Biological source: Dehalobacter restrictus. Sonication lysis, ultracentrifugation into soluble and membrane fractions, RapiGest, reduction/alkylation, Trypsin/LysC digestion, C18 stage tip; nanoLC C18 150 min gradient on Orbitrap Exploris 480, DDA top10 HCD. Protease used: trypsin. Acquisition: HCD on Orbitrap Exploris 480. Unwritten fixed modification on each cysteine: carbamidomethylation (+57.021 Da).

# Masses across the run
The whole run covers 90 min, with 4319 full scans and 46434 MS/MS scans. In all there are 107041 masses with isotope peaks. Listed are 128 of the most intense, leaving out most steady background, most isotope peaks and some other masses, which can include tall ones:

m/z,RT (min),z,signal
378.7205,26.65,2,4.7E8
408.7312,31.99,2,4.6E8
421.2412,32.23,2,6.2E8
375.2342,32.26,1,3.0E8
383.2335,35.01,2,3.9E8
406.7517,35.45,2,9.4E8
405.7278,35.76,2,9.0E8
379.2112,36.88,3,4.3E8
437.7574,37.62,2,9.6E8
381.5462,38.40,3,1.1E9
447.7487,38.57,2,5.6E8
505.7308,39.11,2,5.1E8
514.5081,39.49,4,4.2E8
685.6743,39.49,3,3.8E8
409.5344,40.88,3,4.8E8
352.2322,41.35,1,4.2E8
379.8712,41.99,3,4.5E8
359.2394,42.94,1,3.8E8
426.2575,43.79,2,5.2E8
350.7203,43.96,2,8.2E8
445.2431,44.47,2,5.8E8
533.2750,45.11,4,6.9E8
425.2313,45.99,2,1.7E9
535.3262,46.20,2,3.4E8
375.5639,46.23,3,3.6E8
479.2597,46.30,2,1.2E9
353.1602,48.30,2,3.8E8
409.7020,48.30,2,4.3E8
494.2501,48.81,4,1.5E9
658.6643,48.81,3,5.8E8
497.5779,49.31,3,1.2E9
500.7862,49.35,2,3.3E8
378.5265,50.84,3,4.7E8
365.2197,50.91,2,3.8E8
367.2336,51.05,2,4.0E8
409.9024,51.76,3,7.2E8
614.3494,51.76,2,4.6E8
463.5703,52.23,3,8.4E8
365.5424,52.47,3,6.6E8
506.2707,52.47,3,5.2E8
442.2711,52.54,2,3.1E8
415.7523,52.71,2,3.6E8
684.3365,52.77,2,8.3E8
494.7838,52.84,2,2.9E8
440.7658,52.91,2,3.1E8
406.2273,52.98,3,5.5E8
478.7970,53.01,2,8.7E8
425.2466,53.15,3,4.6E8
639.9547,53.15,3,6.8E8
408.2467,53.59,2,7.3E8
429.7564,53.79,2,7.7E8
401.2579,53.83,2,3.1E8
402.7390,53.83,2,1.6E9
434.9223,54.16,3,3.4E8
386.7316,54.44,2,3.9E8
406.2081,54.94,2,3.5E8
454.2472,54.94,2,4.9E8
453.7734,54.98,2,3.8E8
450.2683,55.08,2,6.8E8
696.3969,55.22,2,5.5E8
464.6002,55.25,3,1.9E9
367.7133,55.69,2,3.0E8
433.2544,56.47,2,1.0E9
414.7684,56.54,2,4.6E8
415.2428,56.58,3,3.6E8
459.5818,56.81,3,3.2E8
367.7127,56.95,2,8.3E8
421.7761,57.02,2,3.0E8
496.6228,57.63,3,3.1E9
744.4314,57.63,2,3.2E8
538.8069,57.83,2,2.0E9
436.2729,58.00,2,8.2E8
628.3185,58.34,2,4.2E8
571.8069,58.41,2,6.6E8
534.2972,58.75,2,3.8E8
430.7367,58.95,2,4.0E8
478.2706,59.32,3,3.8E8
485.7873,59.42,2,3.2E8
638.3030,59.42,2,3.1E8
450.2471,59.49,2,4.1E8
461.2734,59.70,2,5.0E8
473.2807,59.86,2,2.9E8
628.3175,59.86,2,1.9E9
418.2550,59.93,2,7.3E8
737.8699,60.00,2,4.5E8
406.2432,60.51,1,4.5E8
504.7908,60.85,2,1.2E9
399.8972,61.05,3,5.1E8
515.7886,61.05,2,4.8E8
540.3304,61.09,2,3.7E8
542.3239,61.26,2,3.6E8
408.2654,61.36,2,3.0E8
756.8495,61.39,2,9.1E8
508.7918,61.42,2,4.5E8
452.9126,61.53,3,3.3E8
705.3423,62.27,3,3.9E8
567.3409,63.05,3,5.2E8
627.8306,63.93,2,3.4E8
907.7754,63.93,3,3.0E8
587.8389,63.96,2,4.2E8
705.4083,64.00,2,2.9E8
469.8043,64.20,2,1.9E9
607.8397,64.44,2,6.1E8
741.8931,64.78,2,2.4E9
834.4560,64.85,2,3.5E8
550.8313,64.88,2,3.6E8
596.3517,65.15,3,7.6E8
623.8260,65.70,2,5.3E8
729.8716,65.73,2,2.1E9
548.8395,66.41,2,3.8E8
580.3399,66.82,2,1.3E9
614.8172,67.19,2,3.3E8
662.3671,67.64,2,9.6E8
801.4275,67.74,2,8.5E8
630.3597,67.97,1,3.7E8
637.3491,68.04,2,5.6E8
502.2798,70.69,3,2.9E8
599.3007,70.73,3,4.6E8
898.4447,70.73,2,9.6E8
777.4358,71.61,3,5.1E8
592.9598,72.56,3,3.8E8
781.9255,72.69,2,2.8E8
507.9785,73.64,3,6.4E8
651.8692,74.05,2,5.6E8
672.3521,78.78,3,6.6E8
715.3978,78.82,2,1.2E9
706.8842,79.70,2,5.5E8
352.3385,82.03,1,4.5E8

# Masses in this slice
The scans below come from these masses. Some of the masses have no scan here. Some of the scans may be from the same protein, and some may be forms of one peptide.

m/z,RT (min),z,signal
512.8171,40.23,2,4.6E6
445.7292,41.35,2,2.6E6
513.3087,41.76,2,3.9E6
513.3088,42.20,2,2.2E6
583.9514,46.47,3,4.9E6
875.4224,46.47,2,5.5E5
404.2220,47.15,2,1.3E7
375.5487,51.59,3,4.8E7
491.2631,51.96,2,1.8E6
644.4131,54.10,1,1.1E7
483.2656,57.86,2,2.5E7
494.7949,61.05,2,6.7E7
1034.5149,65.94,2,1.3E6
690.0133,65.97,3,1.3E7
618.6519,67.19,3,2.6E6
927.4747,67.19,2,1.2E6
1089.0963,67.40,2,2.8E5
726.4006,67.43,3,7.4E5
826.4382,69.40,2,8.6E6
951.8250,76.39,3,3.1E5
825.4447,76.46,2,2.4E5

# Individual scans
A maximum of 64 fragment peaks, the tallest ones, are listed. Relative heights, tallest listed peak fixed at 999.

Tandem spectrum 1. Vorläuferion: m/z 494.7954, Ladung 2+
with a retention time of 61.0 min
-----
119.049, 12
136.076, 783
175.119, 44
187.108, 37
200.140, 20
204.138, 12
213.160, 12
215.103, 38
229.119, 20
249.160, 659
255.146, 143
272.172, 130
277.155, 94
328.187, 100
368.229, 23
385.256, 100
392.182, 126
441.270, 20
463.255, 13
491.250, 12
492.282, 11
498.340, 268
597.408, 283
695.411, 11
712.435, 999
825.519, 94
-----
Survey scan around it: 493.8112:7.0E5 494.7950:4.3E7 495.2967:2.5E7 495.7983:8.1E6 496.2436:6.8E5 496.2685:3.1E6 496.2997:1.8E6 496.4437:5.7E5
Peak identities: 175.119 = y1+; 272.172 = y2+; 385.256 = y3+; 498.340 = y4+; 597.408 = y5+; 712.435 = y6+; 825.519 = y7+; 277.155 = b2+; 392.182 = b3+; 491.250 = b4+; 255.146 = y2-NH3+; 368.229 = y3-NH3+; 695.411 = y6-NH3+; 249.160 = a2+; 463.255 = a4+; 187.108 = int DV-CO; 213.160 = int VI; 215.103 = int DV; 229.119 = int ID; 328.187 = int IDV; 441.270 = int IDVI; 136.076 = imm(Y)
Putative IDs: {"YIDVIIPR": "near certain, 99%"}

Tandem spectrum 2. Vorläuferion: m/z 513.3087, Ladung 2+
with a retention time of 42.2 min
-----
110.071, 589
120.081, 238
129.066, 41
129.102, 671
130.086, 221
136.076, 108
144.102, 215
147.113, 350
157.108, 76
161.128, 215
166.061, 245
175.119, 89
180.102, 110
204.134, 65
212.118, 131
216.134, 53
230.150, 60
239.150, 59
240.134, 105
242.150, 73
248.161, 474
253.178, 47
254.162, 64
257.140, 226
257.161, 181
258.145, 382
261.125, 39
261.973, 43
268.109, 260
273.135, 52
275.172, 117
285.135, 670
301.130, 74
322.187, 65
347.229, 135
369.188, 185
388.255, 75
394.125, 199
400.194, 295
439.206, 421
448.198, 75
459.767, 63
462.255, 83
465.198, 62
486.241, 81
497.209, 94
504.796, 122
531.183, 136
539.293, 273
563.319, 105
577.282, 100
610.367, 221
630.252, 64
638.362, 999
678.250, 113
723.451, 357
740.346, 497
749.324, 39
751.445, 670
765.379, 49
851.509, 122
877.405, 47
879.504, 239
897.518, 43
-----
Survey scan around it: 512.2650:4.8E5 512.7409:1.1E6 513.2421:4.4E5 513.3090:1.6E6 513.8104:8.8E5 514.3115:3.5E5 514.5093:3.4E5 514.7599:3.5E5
Peak identities: 147.113 = y1+; 275.172 = y2+; 388.255 = y3+; 254.162 = b2+; 369.188 = b3+; 539.293 = b5+; 638.362 = b6+; 751.445 = b7+; 879.504 = b8+; 129.102 = y1-H2O+; 130.086 = y1-NH3+; 257.161 = y2-H2O+; 258.145 = y2-NH3+; 610.367 = a6+; 723.451 = a7+; 851.509 = a8+; 504.796 = precursor-NH3++
Putative IDs: {"RPN[Deamidated]GLVIQK": "near certain, 98%"}

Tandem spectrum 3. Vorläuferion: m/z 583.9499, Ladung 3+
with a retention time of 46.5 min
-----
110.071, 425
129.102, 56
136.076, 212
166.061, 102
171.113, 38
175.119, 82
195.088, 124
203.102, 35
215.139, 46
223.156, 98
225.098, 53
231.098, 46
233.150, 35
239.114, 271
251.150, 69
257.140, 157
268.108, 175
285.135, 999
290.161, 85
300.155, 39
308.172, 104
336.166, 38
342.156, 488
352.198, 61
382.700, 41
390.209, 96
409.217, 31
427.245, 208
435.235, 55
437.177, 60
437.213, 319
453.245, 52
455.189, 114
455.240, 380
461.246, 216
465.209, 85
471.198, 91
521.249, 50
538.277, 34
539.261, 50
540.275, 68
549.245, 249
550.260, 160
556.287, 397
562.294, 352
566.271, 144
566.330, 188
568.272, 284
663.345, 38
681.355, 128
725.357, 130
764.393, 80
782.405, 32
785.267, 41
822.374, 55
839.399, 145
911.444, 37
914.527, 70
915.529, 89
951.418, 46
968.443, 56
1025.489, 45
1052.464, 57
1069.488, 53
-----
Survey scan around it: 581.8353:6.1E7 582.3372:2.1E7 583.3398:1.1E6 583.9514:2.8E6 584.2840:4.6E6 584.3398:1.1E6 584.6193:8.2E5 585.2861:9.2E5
Peak identities: 175.119 = y1+; 390.209 = y3+; 461.246 = y4+; 562.294 = y5+; 725.357 = y6+; 839.399 = y7+; 968.443 = y8+; 1069.488 = y9+; 225.098 = b2+; 455.189 = b4+; 568.272 = b5+; 681.355 = b6+; 782.405 = b7+; 911.444 = b8+; 1025.489 = b9+; 822.374 = y7-NH3+; 951.418 = y8-NH3+; 1052.464 = y9-NH3+; 437.177 = b4-H2O+; 550.260 = b5-H2O+; 663.345 = b6-H2O+; 764.393 = b7-H2O+; 382.700 = b7-H2O++; 540.275 = a5+; 110.071 = imm(H); 136.076 = imm(Y)
Putative IDs: {"HSETIITENYTASQR": "near certain, 99%"}

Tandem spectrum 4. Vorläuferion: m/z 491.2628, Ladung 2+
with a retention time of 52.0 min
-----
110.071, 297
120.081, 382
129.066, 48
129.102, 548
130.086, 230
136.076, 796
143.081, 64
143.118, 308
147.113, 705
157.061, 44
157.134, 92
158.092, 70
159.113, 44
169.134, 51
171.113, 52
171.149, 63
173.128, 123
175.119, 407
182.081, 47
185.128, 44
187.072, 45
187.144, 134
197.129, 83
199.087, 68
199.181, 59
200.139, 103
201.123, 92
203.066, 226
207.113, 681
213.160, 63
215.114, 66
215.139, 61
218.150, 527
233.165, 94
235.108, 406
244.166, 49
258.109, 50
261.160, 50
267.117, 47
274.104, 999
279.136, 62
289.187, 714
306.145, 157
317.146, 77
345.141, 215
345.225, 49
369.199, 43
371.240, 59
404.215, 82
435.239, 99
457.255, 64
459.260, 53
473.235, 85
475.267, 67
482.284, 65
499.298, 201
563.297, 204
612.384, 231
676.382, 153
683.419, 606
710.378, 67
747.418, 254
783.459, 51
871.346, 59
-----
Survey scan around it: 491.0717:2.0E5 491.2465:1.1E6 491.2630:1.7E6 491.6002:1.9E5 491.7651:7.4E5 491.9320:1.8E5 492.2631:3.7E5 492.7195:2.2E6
Peak identities: 175.119 = y1+; 435.239 = y3+; 563.297 = y4+; 676.382 = y5+; 747.418 = y6+; 235.108 = b2+; 306.145 = b3+; 158.092 = y1-NH3+; 371.240 = y3-CH4SO+; 499.298 = y4-CH4SO+; 612.384 = y5-CH4SO+; 683.419 = y6-CH4SO+; 207.113 = a2+; 136.076 = imm(Y)
Putative IDs: {"AYALQLM[Oxidation]R": "near certain, 99%"}

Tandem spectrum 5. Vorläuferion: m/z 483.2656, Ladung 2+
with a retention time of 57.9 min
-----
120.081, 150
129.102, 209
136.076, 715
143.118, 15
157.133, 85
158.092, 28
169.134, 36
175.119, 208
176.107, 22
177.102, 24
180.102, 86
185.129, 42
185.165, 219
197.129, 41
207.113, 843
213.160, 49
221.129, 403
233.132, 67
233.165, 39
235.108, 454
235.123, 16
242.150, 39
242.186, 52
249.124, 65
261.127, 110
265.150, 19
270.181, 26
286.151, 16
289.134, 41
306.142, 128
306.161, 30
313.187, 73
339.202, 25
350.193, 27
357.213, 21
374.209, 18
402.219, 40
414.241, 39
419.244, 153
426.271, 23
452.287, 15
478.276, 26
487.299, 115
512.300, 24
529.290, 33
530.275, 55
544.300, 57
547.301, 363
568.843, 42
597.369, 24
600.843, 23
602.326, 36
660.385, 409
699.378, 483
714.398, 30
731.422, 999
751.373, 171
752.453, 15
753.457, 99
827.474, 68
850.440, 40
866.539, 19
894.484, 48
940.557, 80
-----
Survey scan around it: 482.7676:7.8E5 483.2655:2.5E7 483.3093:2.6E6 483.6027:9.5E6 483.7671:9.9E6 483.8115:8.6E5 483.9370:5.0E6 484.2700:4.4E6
Against scan 4, this peptide measures about 15.99 Da lighter. Recurring here: that scan's b2+, b3+ and y1+. Moved by the same mass: that scan's y3+ to 419.244, y4+ to 547.301, y5+ to 660.385, y6+ to 731.422.
Peak identities: 175.119 = y1+; 306.161 = y2+; 419.244 = y3+; 547.301 = y4+; 660.385 = y5+; 731.422 = y6+; 894.484 = y7+; 235.108 = b2+; 306.142 = b3+; 158.092 = y1-NH3+; 289.134 = y2-NH3+; 402.219 = y3-NH3+; 529.290 = y4-H2O+; 530.275 = y4-NH3+; 714.398 = y6-NH3+; 207.113 = a2+; 157.133 = int AL-CO; 185.129 = int AL; 242.150 = int LQ; 313.187 = int ALQ; 426.271 = int ALQL; 136.076 = imm(Y)
Putative IDs: {"AYALQLMR": "near certain, 99%"}
Likely co-fragmented peptide: TFLM[Oxidation]LKPDAIQR [z=3] - 249.124 = b2+; 487.299 = y4+; 602.326 = y5+; 699.378 = y6+; 827.474 = y7+; 940.557 = y8+

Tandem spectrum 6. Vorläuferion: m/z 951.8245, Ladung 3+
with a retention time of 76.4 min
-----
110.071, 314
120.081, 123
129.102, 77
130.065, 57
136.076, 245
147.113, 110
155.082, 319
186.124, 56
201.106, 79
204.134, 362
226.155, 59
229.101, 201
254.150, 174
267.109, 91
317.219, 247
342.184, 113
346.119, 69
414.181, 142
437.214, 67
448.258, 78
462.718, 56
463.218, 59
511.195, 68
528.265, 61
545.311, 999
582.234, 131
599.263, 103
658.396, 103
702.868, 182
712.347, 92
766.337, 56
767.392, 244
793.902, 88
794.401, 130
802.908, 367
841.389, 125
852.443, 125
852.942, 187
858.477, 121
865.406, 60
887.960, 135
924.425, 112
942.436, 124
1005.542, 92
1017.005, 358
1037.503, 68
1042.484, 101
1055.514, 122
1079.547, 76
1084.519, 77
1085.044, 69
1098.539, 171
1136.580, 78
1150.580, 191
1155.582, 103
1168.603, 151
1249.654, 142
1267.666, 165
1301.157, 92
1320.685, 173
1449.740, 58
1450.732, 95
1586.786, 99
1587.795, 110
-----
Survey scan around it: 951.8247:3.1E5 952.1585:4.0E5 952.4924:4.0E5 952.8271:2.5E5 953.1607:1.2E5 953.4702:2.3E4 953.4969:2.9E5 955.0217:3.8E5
Peak identities: 147.113 = y1+; 204.134 = y2+; 317.219 = y3+; 448.258 = y4+; 545.311 = y5+; 658.396 = y6+; 1079.547 = y9+; 1150.580 = y10+; 1249.654 = y11+; 1320.685 = y12+; 1449.740 = y13+; 1586.786 = y14+; 793.902 = y14++; 155.082 = b2+; 254.150 = b3+; 414.181 = b4+; 599.263 = b6+; 712.347 = b7+; 841.389 = b8+; 942.436 = b9+; 1055.514 = b10+; 1168.603 = b11+; 1267.666 = b12+; 702.868 = b13++; 767.392 = b14++; 802.908 = b15++; 852.443 = b16++; 887.960 = b17++; 1017.005 = b19++; 1098.539 = b20++; 129.102 = y1-H2O+; 186.124 = y2-H2O+; 511.195 = b5-NH3+; 582.234 = b6-NH3+; 924.425 = b9-H2O+; 1037.503 = b10-H2O+; 1587.795 = b15-NH3+; 794.401 = b15-NH3++; 226.155 = a3+; 201.106 = int PM-CO; 229.101 = int PM; 267.109 = int HE; 342.184 = int LPM; 346.119 = int CNA; 437.214 = int VHEA; 110.071 = imm(H); 136.076 = imm(Y); 852.942 = b16++ isotope; 1450.732 = y13+ isotope
Putative IDs: {"PGVCNALETLLVHEAVAEEYLPMIGK": "near certain, 99%"}

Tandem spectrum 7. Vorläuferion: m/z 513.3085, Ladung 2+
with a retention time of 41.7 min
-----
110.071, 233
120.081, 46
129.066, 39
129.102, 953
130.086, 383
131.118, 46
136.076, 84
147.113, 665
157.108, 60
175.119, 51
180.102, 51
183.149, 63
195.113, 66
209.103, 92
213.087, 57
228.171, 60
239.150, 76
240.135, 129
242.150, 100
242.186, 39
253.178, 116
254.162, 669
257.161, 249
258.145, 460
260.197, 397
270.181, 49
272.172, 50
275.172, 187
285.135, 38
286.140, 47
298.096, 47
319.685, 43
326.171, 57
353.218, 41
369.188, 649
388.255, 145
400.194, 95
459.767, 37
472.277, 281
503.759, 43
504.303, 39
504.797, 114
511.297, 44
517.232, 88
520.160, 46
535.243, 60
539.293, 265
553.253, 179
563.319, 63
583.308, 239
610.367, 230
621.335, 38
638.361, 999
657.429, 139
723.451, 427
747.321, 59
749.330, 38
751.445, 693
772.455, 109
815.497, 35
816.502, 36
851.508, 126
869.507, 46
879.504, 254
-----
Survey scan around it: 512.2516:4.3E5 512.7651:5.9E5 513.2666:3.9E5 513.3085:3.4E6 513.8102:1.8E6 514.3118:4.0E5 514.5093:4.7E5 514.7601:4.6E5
Same precursor as scan 2 and at about the same time. The peaks in common include that scan's b3+, b5+, b6+, b7+, b8+, y1+, y2+ and y3+.
Peak identities: 147.113 = y1+; 275.172 = y2+; 388.255 = y3+; 657.429 = y6+; 772.455 = y7+; 869.507 = y8+; 254.162 = b2+; 369.188 = b3+; 539.293 = b5+; 638.361 = b6+; 319.685 = b6++; 751.445 = b7+; 879.504 = b8+; 129.102 = y1-H2O+; 130.086 = y1-NH3+; 257.161 = y2-H2O+; 258.145 = y2-NH3+; 621.335 = b6-NH3+; 511.297 = a5+; 610.367 = a6+; 723.451 = a7+; 851.508 = a8+; 504.303 = precursor-H2O++; 504.797 = precursor-NH3++; 213.087 = int PN[Deamidated]; 242.150 = int IQ; 270.181 = int GLV; 286.140 = int N[Deamidated]GL
Putative IDs: {"RPN[Deamidated]GLVIQK": "near certain, 99%"}

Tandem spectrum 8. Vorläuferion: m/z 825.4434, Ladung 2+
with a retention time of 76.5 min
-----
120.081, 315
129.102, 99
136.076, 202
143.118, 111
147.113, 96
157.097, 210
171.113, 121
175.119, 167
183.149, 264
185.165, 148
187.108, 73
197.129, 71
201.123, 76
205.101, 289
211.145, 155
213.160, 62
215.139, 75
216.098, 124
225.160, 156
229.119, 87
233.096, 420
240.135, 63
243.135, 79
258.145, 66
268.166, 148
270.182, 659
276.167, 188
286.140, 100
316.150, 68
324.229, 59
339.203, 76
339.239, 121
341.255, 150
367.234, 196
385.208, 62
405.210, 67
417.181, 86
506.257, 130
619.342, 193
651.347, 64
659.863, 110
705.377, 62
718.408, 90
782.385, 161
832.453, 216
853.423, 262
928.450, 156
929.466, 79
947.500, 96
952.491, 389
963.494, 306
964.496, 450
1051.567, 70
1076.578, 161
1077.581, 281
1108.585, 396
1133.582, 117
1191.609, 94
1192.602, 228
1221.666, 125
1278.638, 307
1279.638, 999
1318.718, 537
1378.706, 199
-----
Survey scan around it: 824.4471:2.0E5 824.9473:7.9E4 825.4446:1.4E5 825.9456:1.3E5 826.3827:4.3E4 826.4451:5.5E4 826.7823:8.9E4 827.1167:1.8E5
Peak identities: 175.119 = y1+; 651.347 = y5+; 782.385 = y6+; 853.423 = y7+; 952.491 = y8+; 1051.567 = y9+; 1108.585 = y10+; 1221.666 = y11+; 1318.718 = y12+; 659.863 = y12++; 233.096 = b2+; 205.101 = a2+; 268.166 = int PLG; 270.182 = int LGV; 367.234 = int VPLG; 136.076 = imm(Y)
Putative IDs: {"TMVPLGVVAMIYEAR": "near certain, 99%"}

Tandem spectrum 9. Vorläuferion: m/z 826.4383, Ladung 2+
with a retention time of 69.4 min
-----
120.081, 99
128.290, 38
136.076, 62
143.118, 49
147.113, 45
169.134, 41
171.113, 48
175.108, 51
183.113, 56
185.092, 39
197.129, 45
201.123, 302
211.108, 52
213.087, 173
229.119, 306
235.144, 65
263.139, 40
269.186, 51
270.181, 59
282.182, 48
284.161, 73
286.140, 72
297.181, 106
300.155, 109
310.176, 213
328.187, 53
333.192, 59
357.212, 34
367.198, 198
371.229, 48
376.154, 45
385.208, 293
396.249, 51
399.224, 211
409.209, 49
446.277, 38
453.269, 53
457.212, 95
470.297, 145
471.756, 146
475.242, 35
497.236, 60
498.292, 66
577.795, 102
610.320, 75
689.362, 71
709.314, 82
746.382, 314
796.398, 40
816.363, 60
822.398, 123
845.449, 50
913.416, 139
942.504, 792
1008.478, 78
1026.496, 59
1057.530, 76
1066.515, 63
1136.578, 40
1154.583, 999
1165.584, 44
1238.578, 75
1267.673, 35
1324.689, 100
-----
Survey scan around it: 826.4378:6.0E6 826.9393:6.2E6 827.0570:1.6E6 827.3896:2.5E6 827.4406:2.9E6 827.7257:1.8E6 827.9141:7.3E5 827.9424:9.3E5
Peak identities: 147.113 = y1+; 333.192 = y2+; 446.277 = y3+; 689.362 = y6+; 746.382 = y7+; 845.449 = y8+; 942.504 = y9+; 471.756 = y9++; 1057.530 = y10+; 1154.583 = y11+; 577.795 = y11++; 1267.673 = y12+; 1324.689 = y13+; 229.119 = b2+; 328.187 = b3+; 385.208 = b4+; 498.292 = b5+; 1136.578 = y11-H2O+; 211.108 = b2-H2O+; 310.176 = b3-H2O+; 367.198 = b4-H2O+; 201.123 = a2+; 357.212 = a4+; 470.297 = a5+; 143.118 = int GL-CO; 169.134 = int PV-CO; 171.113 = int GL; 185.092 = int PD-CO; 197.129 = int PV; 213.087 = int PD; 270.181 = int VGL; 300.155 = int GEL; 409.209 = int PDPV; 497.236 = int PVGGGE
Putative IDs: {"EVVGLPDPVGGGELWK": "near certain, 99%"}
Likely co-fragmented peptide: YVALDQDAFAFPDLPPEDYHR [z=3] - 263.139 = b2+; 475.242 = y3+; 816.363 = y6+; 913.416 = y7+; 1026.496 = y8+; 1238.578 = y10+

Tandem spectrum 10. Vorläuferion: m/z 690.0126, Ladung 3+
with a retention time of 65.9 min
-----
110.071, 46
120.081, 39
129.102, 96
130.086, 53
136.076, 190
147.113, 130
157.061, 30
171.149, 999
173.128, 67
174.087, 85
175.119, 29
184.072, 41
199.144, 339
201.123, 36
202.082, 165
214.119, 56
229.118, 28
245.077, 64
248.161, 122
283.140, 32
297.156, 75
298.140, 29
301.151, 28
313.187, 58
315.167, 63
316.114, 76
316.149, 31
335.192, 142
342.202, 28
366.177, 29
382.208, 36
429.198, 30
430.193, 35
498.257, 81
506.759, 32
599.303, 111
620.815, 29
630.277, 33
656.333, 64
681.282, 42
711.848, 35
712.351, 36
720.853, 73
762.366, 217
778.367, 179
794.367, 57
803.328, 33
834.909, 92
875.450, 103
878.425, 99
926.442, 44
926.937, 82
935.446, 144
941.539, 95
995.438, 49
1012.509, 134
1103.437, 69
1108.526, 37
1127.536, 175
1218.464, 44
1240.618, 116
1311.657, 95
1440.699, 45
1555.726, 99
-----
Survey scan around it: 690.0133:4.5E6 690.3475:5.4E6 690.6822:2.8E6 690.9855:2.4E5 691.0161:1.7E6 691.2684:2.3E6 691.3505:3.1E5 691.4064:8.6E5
Peak identities: 147.113 = y1+; 248.161 = y2+; 335.192 = y3+; 498.257 = y4+; 599.303 = y5+; 762.366 = y6+; 875.450 = y7+; 1012.509 = y8+; 506.759 = y8++; 1127.536 = y9+; 1240.618 = y10+; 620.815 = y10++; 1311.657 = y11+; 656.333 = y11++; 1440.699 = y12+; 720.853 = y12++; 1555.726 = y13+; 778.367 = y13++; 834.909 = y14++; 878.425 = y15++; 935.446 = y16++; 199.144 = b2+; 313.187 = b3+; 129.102 = y1-H2O+; 130.086 = y1-NH3+; 711.848 = y12-H2O++; 926.442 = y16-H2O++; 926.937 = y16-NH3++; 382.208 = b4-H2O+; 171.149 = a2+; 173.128 = int SI-CO; 174.087 = int NS-CO; 184.072 = int NS-H2O; 201.123 = int SI; 202.082 = int NS; 214.119 = int VN; 229.118 = int ID; 245.077 = int DE; 283.140 = int VNS-H2O; 297.156 = int NSI-H2O; 298.140 = int SID-H2O; 301.151 = int VNS; 315.167 = int NSI; 316.114 = int DEA; 316.149 = int SID; 366.177 = int LDH; 429.198 = int IDEA; 430.193 = int NSID; 110.071 = imm(H); 136.076 = imm(Y); 712.351 = y12-H2O++ isotope
Putative IDs: {"VVNSIDEALDHIYTYSTK": "near certain, 99%"}

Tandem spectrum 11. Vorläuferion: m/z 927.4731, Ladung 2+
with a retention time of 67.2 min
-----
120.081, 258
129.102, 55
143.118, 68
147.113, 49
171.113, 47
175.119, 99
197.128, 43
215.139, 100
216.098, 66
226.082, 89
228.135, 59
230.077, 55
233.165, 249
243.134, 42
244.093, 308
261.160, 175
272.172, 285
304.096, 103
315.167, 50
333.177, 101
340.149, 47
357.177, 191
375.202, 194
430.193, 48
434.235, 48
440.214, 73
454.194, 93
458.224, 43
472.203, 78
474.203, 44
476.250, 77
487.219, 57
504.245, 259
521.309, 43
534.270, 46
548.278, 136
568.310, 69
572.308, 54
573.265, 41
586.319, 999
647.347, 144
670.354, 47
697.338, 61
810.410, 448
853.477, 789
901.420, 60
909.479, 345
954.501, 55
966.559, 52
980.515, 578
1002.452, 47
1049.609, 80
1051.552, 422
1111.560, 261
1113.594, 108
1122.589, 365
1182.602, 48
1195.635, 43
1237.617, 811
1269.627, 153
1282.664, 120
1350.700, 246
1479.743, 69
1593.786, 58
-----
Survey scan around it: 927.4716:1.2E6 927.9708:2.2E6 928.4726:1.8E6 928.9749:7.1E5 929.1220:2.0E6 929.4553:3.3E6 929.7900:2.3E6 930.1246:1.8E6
Peak identities: 175.119 = y1+; 434.235 = y4+; 548.278 = y5+; 647.347 = y6+; 810.410 = y7+; 909.479 = y8+; 980.515 = y9+; 1051.552 = y10+; 1122.589 = y11+; 1237.617 = y12+; 1350.700 = y13+; 1479.743 = y14+; 1593.786 = y15+; 261.160 = b2+; 375.202 = b3+; 504.245 = b4+; 487.219 = b4-NH3+; 233.165 = a2+; 476.250 = a4+; 143.118 = int AV-CO; 171.113 = int AV; 215.139 = int EI-CO; 216.098 = int NE-CO; 226.082 = int NE-H2O; 228.135 = int LN; 243.134 = int EI; 244.093 = int NE; 357.177 = int LNE; 472.203 = int NEID; 120.081 = imm(F)
Putative IDs: {"FLNEIDAAAVYVNASTR": "near certain, 99%"}

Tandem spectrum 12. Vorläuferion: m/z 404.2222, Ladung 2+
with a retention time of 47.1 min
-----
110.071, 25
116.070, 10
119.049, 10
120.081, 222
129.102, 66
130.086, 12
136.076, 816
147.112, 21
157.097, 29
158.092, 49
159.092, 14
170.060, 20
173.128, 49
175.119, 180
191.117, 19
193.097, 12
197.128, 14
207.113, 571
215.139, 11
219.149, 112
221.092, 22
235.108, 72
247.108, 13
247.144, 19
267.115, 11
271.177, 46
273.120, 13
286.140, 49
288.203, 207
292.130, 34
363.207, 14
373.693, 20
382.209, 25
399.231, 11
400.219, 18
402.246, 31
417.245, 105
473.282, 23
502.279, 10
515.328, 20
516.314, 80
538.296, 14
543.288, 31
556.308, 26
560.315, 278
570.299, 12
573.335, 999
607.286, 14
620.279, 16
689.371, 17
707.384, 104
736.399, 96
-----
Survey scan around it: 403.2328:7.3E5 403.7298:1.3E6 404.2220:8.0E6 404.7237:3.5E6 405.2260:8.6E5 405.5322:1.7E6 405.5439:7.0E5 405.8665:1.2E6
Peak identities: 175.119 = y1+; 288.203 = y2+; 417.245 = y3+; 516.314 = y4+; 573.335 = y5+; 736.399 = y6+; 235.108 = b2+; 292.130 = b3+; 158.092 = y1-NH3+; 271.177 = y2-NH3+; 399.231 = y3-H2O+; 400.219 = y3-NH3+; 556.308 = y5-NH3+; 207.113 = a2+; 129.102 = int GV-CO; 157.097 = int GV; 193.097 = int YG-CO; 221.092 = int YG; 286.140 = int GVE; 136.076 = imm(Y)
Putative IDs: {"AYGVEIR": "near certain, 99%"}

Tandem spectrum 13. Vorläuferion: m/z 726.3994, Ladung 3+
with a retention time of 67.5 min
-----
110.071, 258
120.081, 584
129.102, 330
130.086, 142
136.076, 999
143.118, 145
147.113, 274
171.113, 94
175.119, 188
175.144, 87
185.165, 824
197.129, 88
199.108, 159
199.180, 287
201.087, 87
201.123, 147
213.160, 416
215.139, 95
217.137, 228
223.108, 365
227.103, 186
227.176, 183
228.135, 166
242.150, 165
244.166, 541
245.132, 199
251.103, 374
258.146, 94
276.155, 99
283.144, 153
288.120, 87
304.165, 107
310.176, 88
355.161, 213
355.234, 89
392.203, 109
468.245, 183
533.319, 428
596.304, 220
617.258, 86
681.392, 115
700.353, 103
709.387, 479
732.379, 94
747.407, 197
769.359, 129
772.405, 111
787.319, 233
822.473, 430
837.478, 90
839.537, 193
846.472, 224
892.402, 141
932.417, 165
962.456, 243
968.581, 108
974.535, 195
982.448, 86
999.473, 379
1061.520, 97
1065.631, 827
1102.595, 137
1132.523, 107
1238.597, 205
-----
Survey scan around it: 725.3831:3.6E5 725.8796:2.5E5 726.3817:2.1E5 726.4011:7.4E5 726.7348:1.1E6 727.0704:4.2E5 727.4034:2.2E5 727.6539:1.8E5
Peak identities: 147.113 = y1+; 244.166 = y2+; 839.537 = y8+; 968.581 = y9+; 1065.631 = y10+; 533.319 = y10++; 213.160 = b2+; 700.353 = b7+; 999.473 = b10+; 129.102 = y1-H2O+; 130.086 = y1-NH3+; 982.448 = b10-NH3+; 185.165 = a2+; 242.150 = int GAI; 288.120 = int SEA; 355.161 = int PEGA; 355.234 = int IQL; 468.245 = int PEGAI; 596.304 = int PEGAIQ
Putative IDs: {"VISEAAEQNGIPEGAIQLIPK": "very likely, 90%"}

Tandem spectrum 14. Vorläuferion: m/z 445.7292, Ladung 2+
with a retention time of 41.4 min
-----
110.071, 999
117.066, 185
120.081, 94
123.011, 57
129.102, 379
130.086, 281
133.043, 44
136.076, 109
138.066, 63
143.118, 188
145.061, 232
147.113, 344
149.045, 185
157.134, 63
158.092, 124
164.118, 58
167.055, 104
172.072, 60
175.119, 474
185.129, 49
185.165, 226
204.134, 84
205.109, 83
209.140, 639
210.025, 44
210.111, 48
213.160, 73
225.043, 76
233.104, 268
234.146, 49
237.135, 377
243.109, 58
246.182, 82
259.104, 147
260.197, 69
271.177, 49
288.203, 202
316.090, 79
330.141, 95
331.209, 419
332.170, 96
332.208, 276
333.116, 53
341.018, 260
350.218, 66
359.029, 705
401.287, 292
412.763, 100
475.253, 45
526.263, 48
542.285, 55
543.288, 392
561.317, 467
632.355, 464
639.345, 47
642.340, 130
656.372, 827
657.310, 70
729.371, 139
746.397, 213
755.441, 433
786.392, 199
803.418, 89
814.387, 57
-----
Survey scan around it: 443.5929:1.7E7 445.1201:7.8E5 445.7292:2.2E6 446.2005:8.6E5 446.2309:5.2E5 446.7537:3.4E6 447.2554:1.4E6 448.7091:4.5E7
Peak identities: 175.119 = y1+; 288.203 = y2+; 401.287 = y3+; 561.317 = y4+; 632.355 = y5+; 746.397 = y6+; 803.418 = y7+; 145.061 = b2+; 259.104 = b3+; 330.141 = b4+; 158.092 = y1-NH3+; 271.177 = y2-NH3+; 729.371 = y6-NH3+; 786.392 = y7-NH3+; 117.066 = a2+; 243.109 = int GNA; 133.043 = imm(C(cam))
Putative IDs: {"SGNACILR": "near certain, 99%"}

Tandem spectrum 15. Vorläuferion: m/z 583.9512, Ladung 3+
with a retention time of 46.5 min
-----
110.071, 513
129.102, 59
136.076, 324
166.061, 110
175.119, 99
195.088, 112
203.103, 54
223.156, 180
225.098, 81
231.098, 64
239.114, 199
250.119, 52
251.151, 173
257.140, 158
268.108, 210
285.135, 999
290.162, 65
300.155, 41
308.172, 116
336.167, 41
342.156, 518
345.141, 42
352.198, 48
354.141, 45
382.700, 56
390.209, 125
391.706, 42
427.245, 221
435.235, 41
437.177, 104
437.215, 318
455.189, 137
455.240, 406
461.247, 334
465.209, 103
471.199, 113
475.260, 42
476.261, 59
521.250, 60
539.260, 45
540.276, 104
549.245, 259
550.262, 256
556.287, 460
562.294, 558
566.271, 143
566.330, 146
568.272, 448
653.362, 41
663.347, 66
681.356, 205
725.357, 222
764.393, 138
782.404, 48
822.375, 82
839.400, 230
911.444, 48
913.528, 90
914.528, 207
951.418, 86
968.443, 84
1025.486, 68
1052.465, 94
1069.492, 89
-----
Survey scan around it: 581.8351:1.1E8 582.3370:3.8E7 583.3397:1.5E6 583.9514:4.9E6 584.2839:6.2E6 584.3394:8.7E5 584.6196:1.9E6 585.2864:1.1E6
Same precursor as scan 3 and at about the same time. Recurring here: that scan's y1+, y3+, y4+, y5+, y6+, y7+, y8+ and y9+.
Peak identities: 175.119 = y1+; 390.209 = y3+; 461.247 = y4+; 562.294 = y5+; 725.357 = y6+; 839.400 = y7+; 968.443 = y8+; 1069.492 = y9+; 225.098 = b2+; 354.141 = b3+; 455.189 = b4+; 568.272 = b5+; 681.356 = b6+; 782.404 = b7+; 391.706 = b7++; 911.444 = b8+; 1025.486 = b9+; 822.375 = y7-NH3+; 951.418 = y8-NH3+; 1052.465 = y9-NH3+; 437.177 = b4-H2O+; 550.262 = b5-H2O+; 663.347 = b6-H2O+; 764.393 = b7-H2O+; 382.700 = b7-H2O++; 540.276 = a5+; 653.362 = a6+; 203.103 = int ET-CO; 231.098 = int ET; 345.141 = int TEN; 110.071 = imm(H); 136.076 = imm(Y)
Putative IDs: {"HSETIITENYTASQR": "near certain, 99%"}

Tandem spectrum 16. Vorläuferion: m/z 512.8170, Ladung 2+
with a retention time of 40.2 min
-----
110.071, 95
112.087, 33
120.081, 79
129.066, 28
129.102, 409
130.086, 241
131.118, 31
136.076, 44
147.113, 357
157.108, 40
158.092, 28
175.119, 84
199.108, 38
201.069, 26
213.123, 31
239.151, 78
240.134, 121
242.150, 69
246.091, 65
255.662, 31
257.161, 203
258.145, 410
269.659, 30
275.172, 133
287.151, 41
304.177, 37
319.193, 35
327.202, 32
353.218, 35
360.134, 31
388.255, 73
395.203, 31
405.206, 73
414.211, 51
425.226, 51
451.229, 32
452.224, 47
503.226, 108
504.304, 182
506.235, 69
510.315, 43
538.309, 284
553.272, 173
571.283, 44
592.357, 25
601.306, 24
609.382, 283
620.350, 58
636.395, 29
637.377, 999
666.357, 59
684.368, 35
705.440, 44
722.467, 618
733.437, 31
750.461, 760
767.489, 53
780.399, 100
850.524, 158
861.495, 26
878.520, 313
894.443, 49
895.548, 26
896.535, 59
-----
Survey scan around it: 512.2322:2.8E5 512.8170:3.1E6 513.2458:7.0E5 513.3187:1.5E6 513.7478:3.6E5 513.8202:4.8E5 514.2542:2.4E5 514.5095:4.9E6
Against scan 7, this peptide measures about 0.98 Da lighter. Recurring here: scan 7's y1+, y2+ and y3+. Shifted by that mass, divided by the ion's charge: scan 7's b5+ to 538.309, b6+ to 637.377, b6++ to 319.193, b7+ to 750.461, b8+ to 878.520.
Peak identities: 147.113 = y1+; 275.172 = y2+; 388.255 = y3+; 425.226 = b4+; 538.309 = b5+; 269.659 = b5++; 637.377 = b6+; 319.193 = b6++; 750.461 = b7+; 878.520 = b8+; 129.102 = y1-H2O+; 130.086 = y1-NH3+; 257.161 = y2-H2O+; 258.145 = y2-NH3+; 620.350 = b6-NH3+; 733.437 = b7-NH3+; 861.495 = b8-NH3+; 510.315 = a5+; 609.382 = a6+; 722.467 = a7+; 850.524 = a8+; 504.304 = precursor-NH3++; 242.150 = int IQ; 112.087 = imm(R-NH3)
Putative IDs: {"RPNGLVIQK": "near certain, 99%"}
Likely co-fragmented peptide: MNNITYNR [z=2] - 175.119 = y1+; 246.091 = b2+; 360.134 = b3+; 452.224 = y3+; 553.272 = y4+; 666.357 = y5+; 780.399 = y6+; 894.443 = y7+

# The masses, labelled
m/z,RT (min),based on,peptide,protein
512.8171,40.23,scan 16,RPNGLVIQK,proA
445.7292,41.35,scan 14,SGNACILR,proA
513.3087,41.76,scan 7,RPN[Deamidated]GLVIQK,proA
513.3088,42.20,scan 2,RPN[Deamidated]GLVIQK,proA
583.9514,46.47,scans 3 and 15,HSETIITENYTASQR,proA
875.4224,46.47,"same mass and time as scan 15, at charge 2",HSETIITENYTASQR,proA
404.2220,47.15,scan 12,AYGVEIR,proA
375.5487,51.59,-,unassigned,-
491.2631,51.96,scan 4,AYALQLM[Oxidation]R,proA
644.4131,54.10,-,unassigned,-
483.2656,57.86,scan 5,AYALQLMR,proA
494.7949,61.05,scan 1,YIDVIIPR,proA
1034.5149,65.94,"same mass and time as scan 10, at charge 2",VVNSIDEALDHIYTYSTK,proA
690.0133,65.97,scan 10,VVNSIDEALDHIYTYSTK,proA
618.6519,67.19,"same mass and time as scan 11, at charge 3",FLNEIDAAAVYVNASTR,proA
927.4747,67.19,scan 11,FLNEIDAAAVYVNASTR,proA
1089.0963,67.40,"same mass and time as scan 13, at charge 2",VISEAAEQNGIPEGAIQLIPK,proA
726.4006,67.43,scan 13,VISEAAEQNGIPEGAIQLIPK,proA
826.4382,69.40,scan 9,EVVGLPDPVGGGELWK,proA
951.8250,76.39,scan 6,PGVCNALETLLVHEAVAEEYLPMIGK,proA
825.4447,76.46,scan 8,TMVPLGVVAMIYEAR,proA

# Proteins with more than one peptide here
- Scans 1, 2, 3, 4, 5, 6, 7, 8, 9, 10, 11, 12, 13, 14, 15 and 16: 12 peptides of Gamma-glutamyl phosphate reductase (proA, A0A857DIY0). These scans cover residues 87-126, 140-147, 162-182, 186-193, 197-204, 254-279, 283-289 and 322-371 of its 417 residues.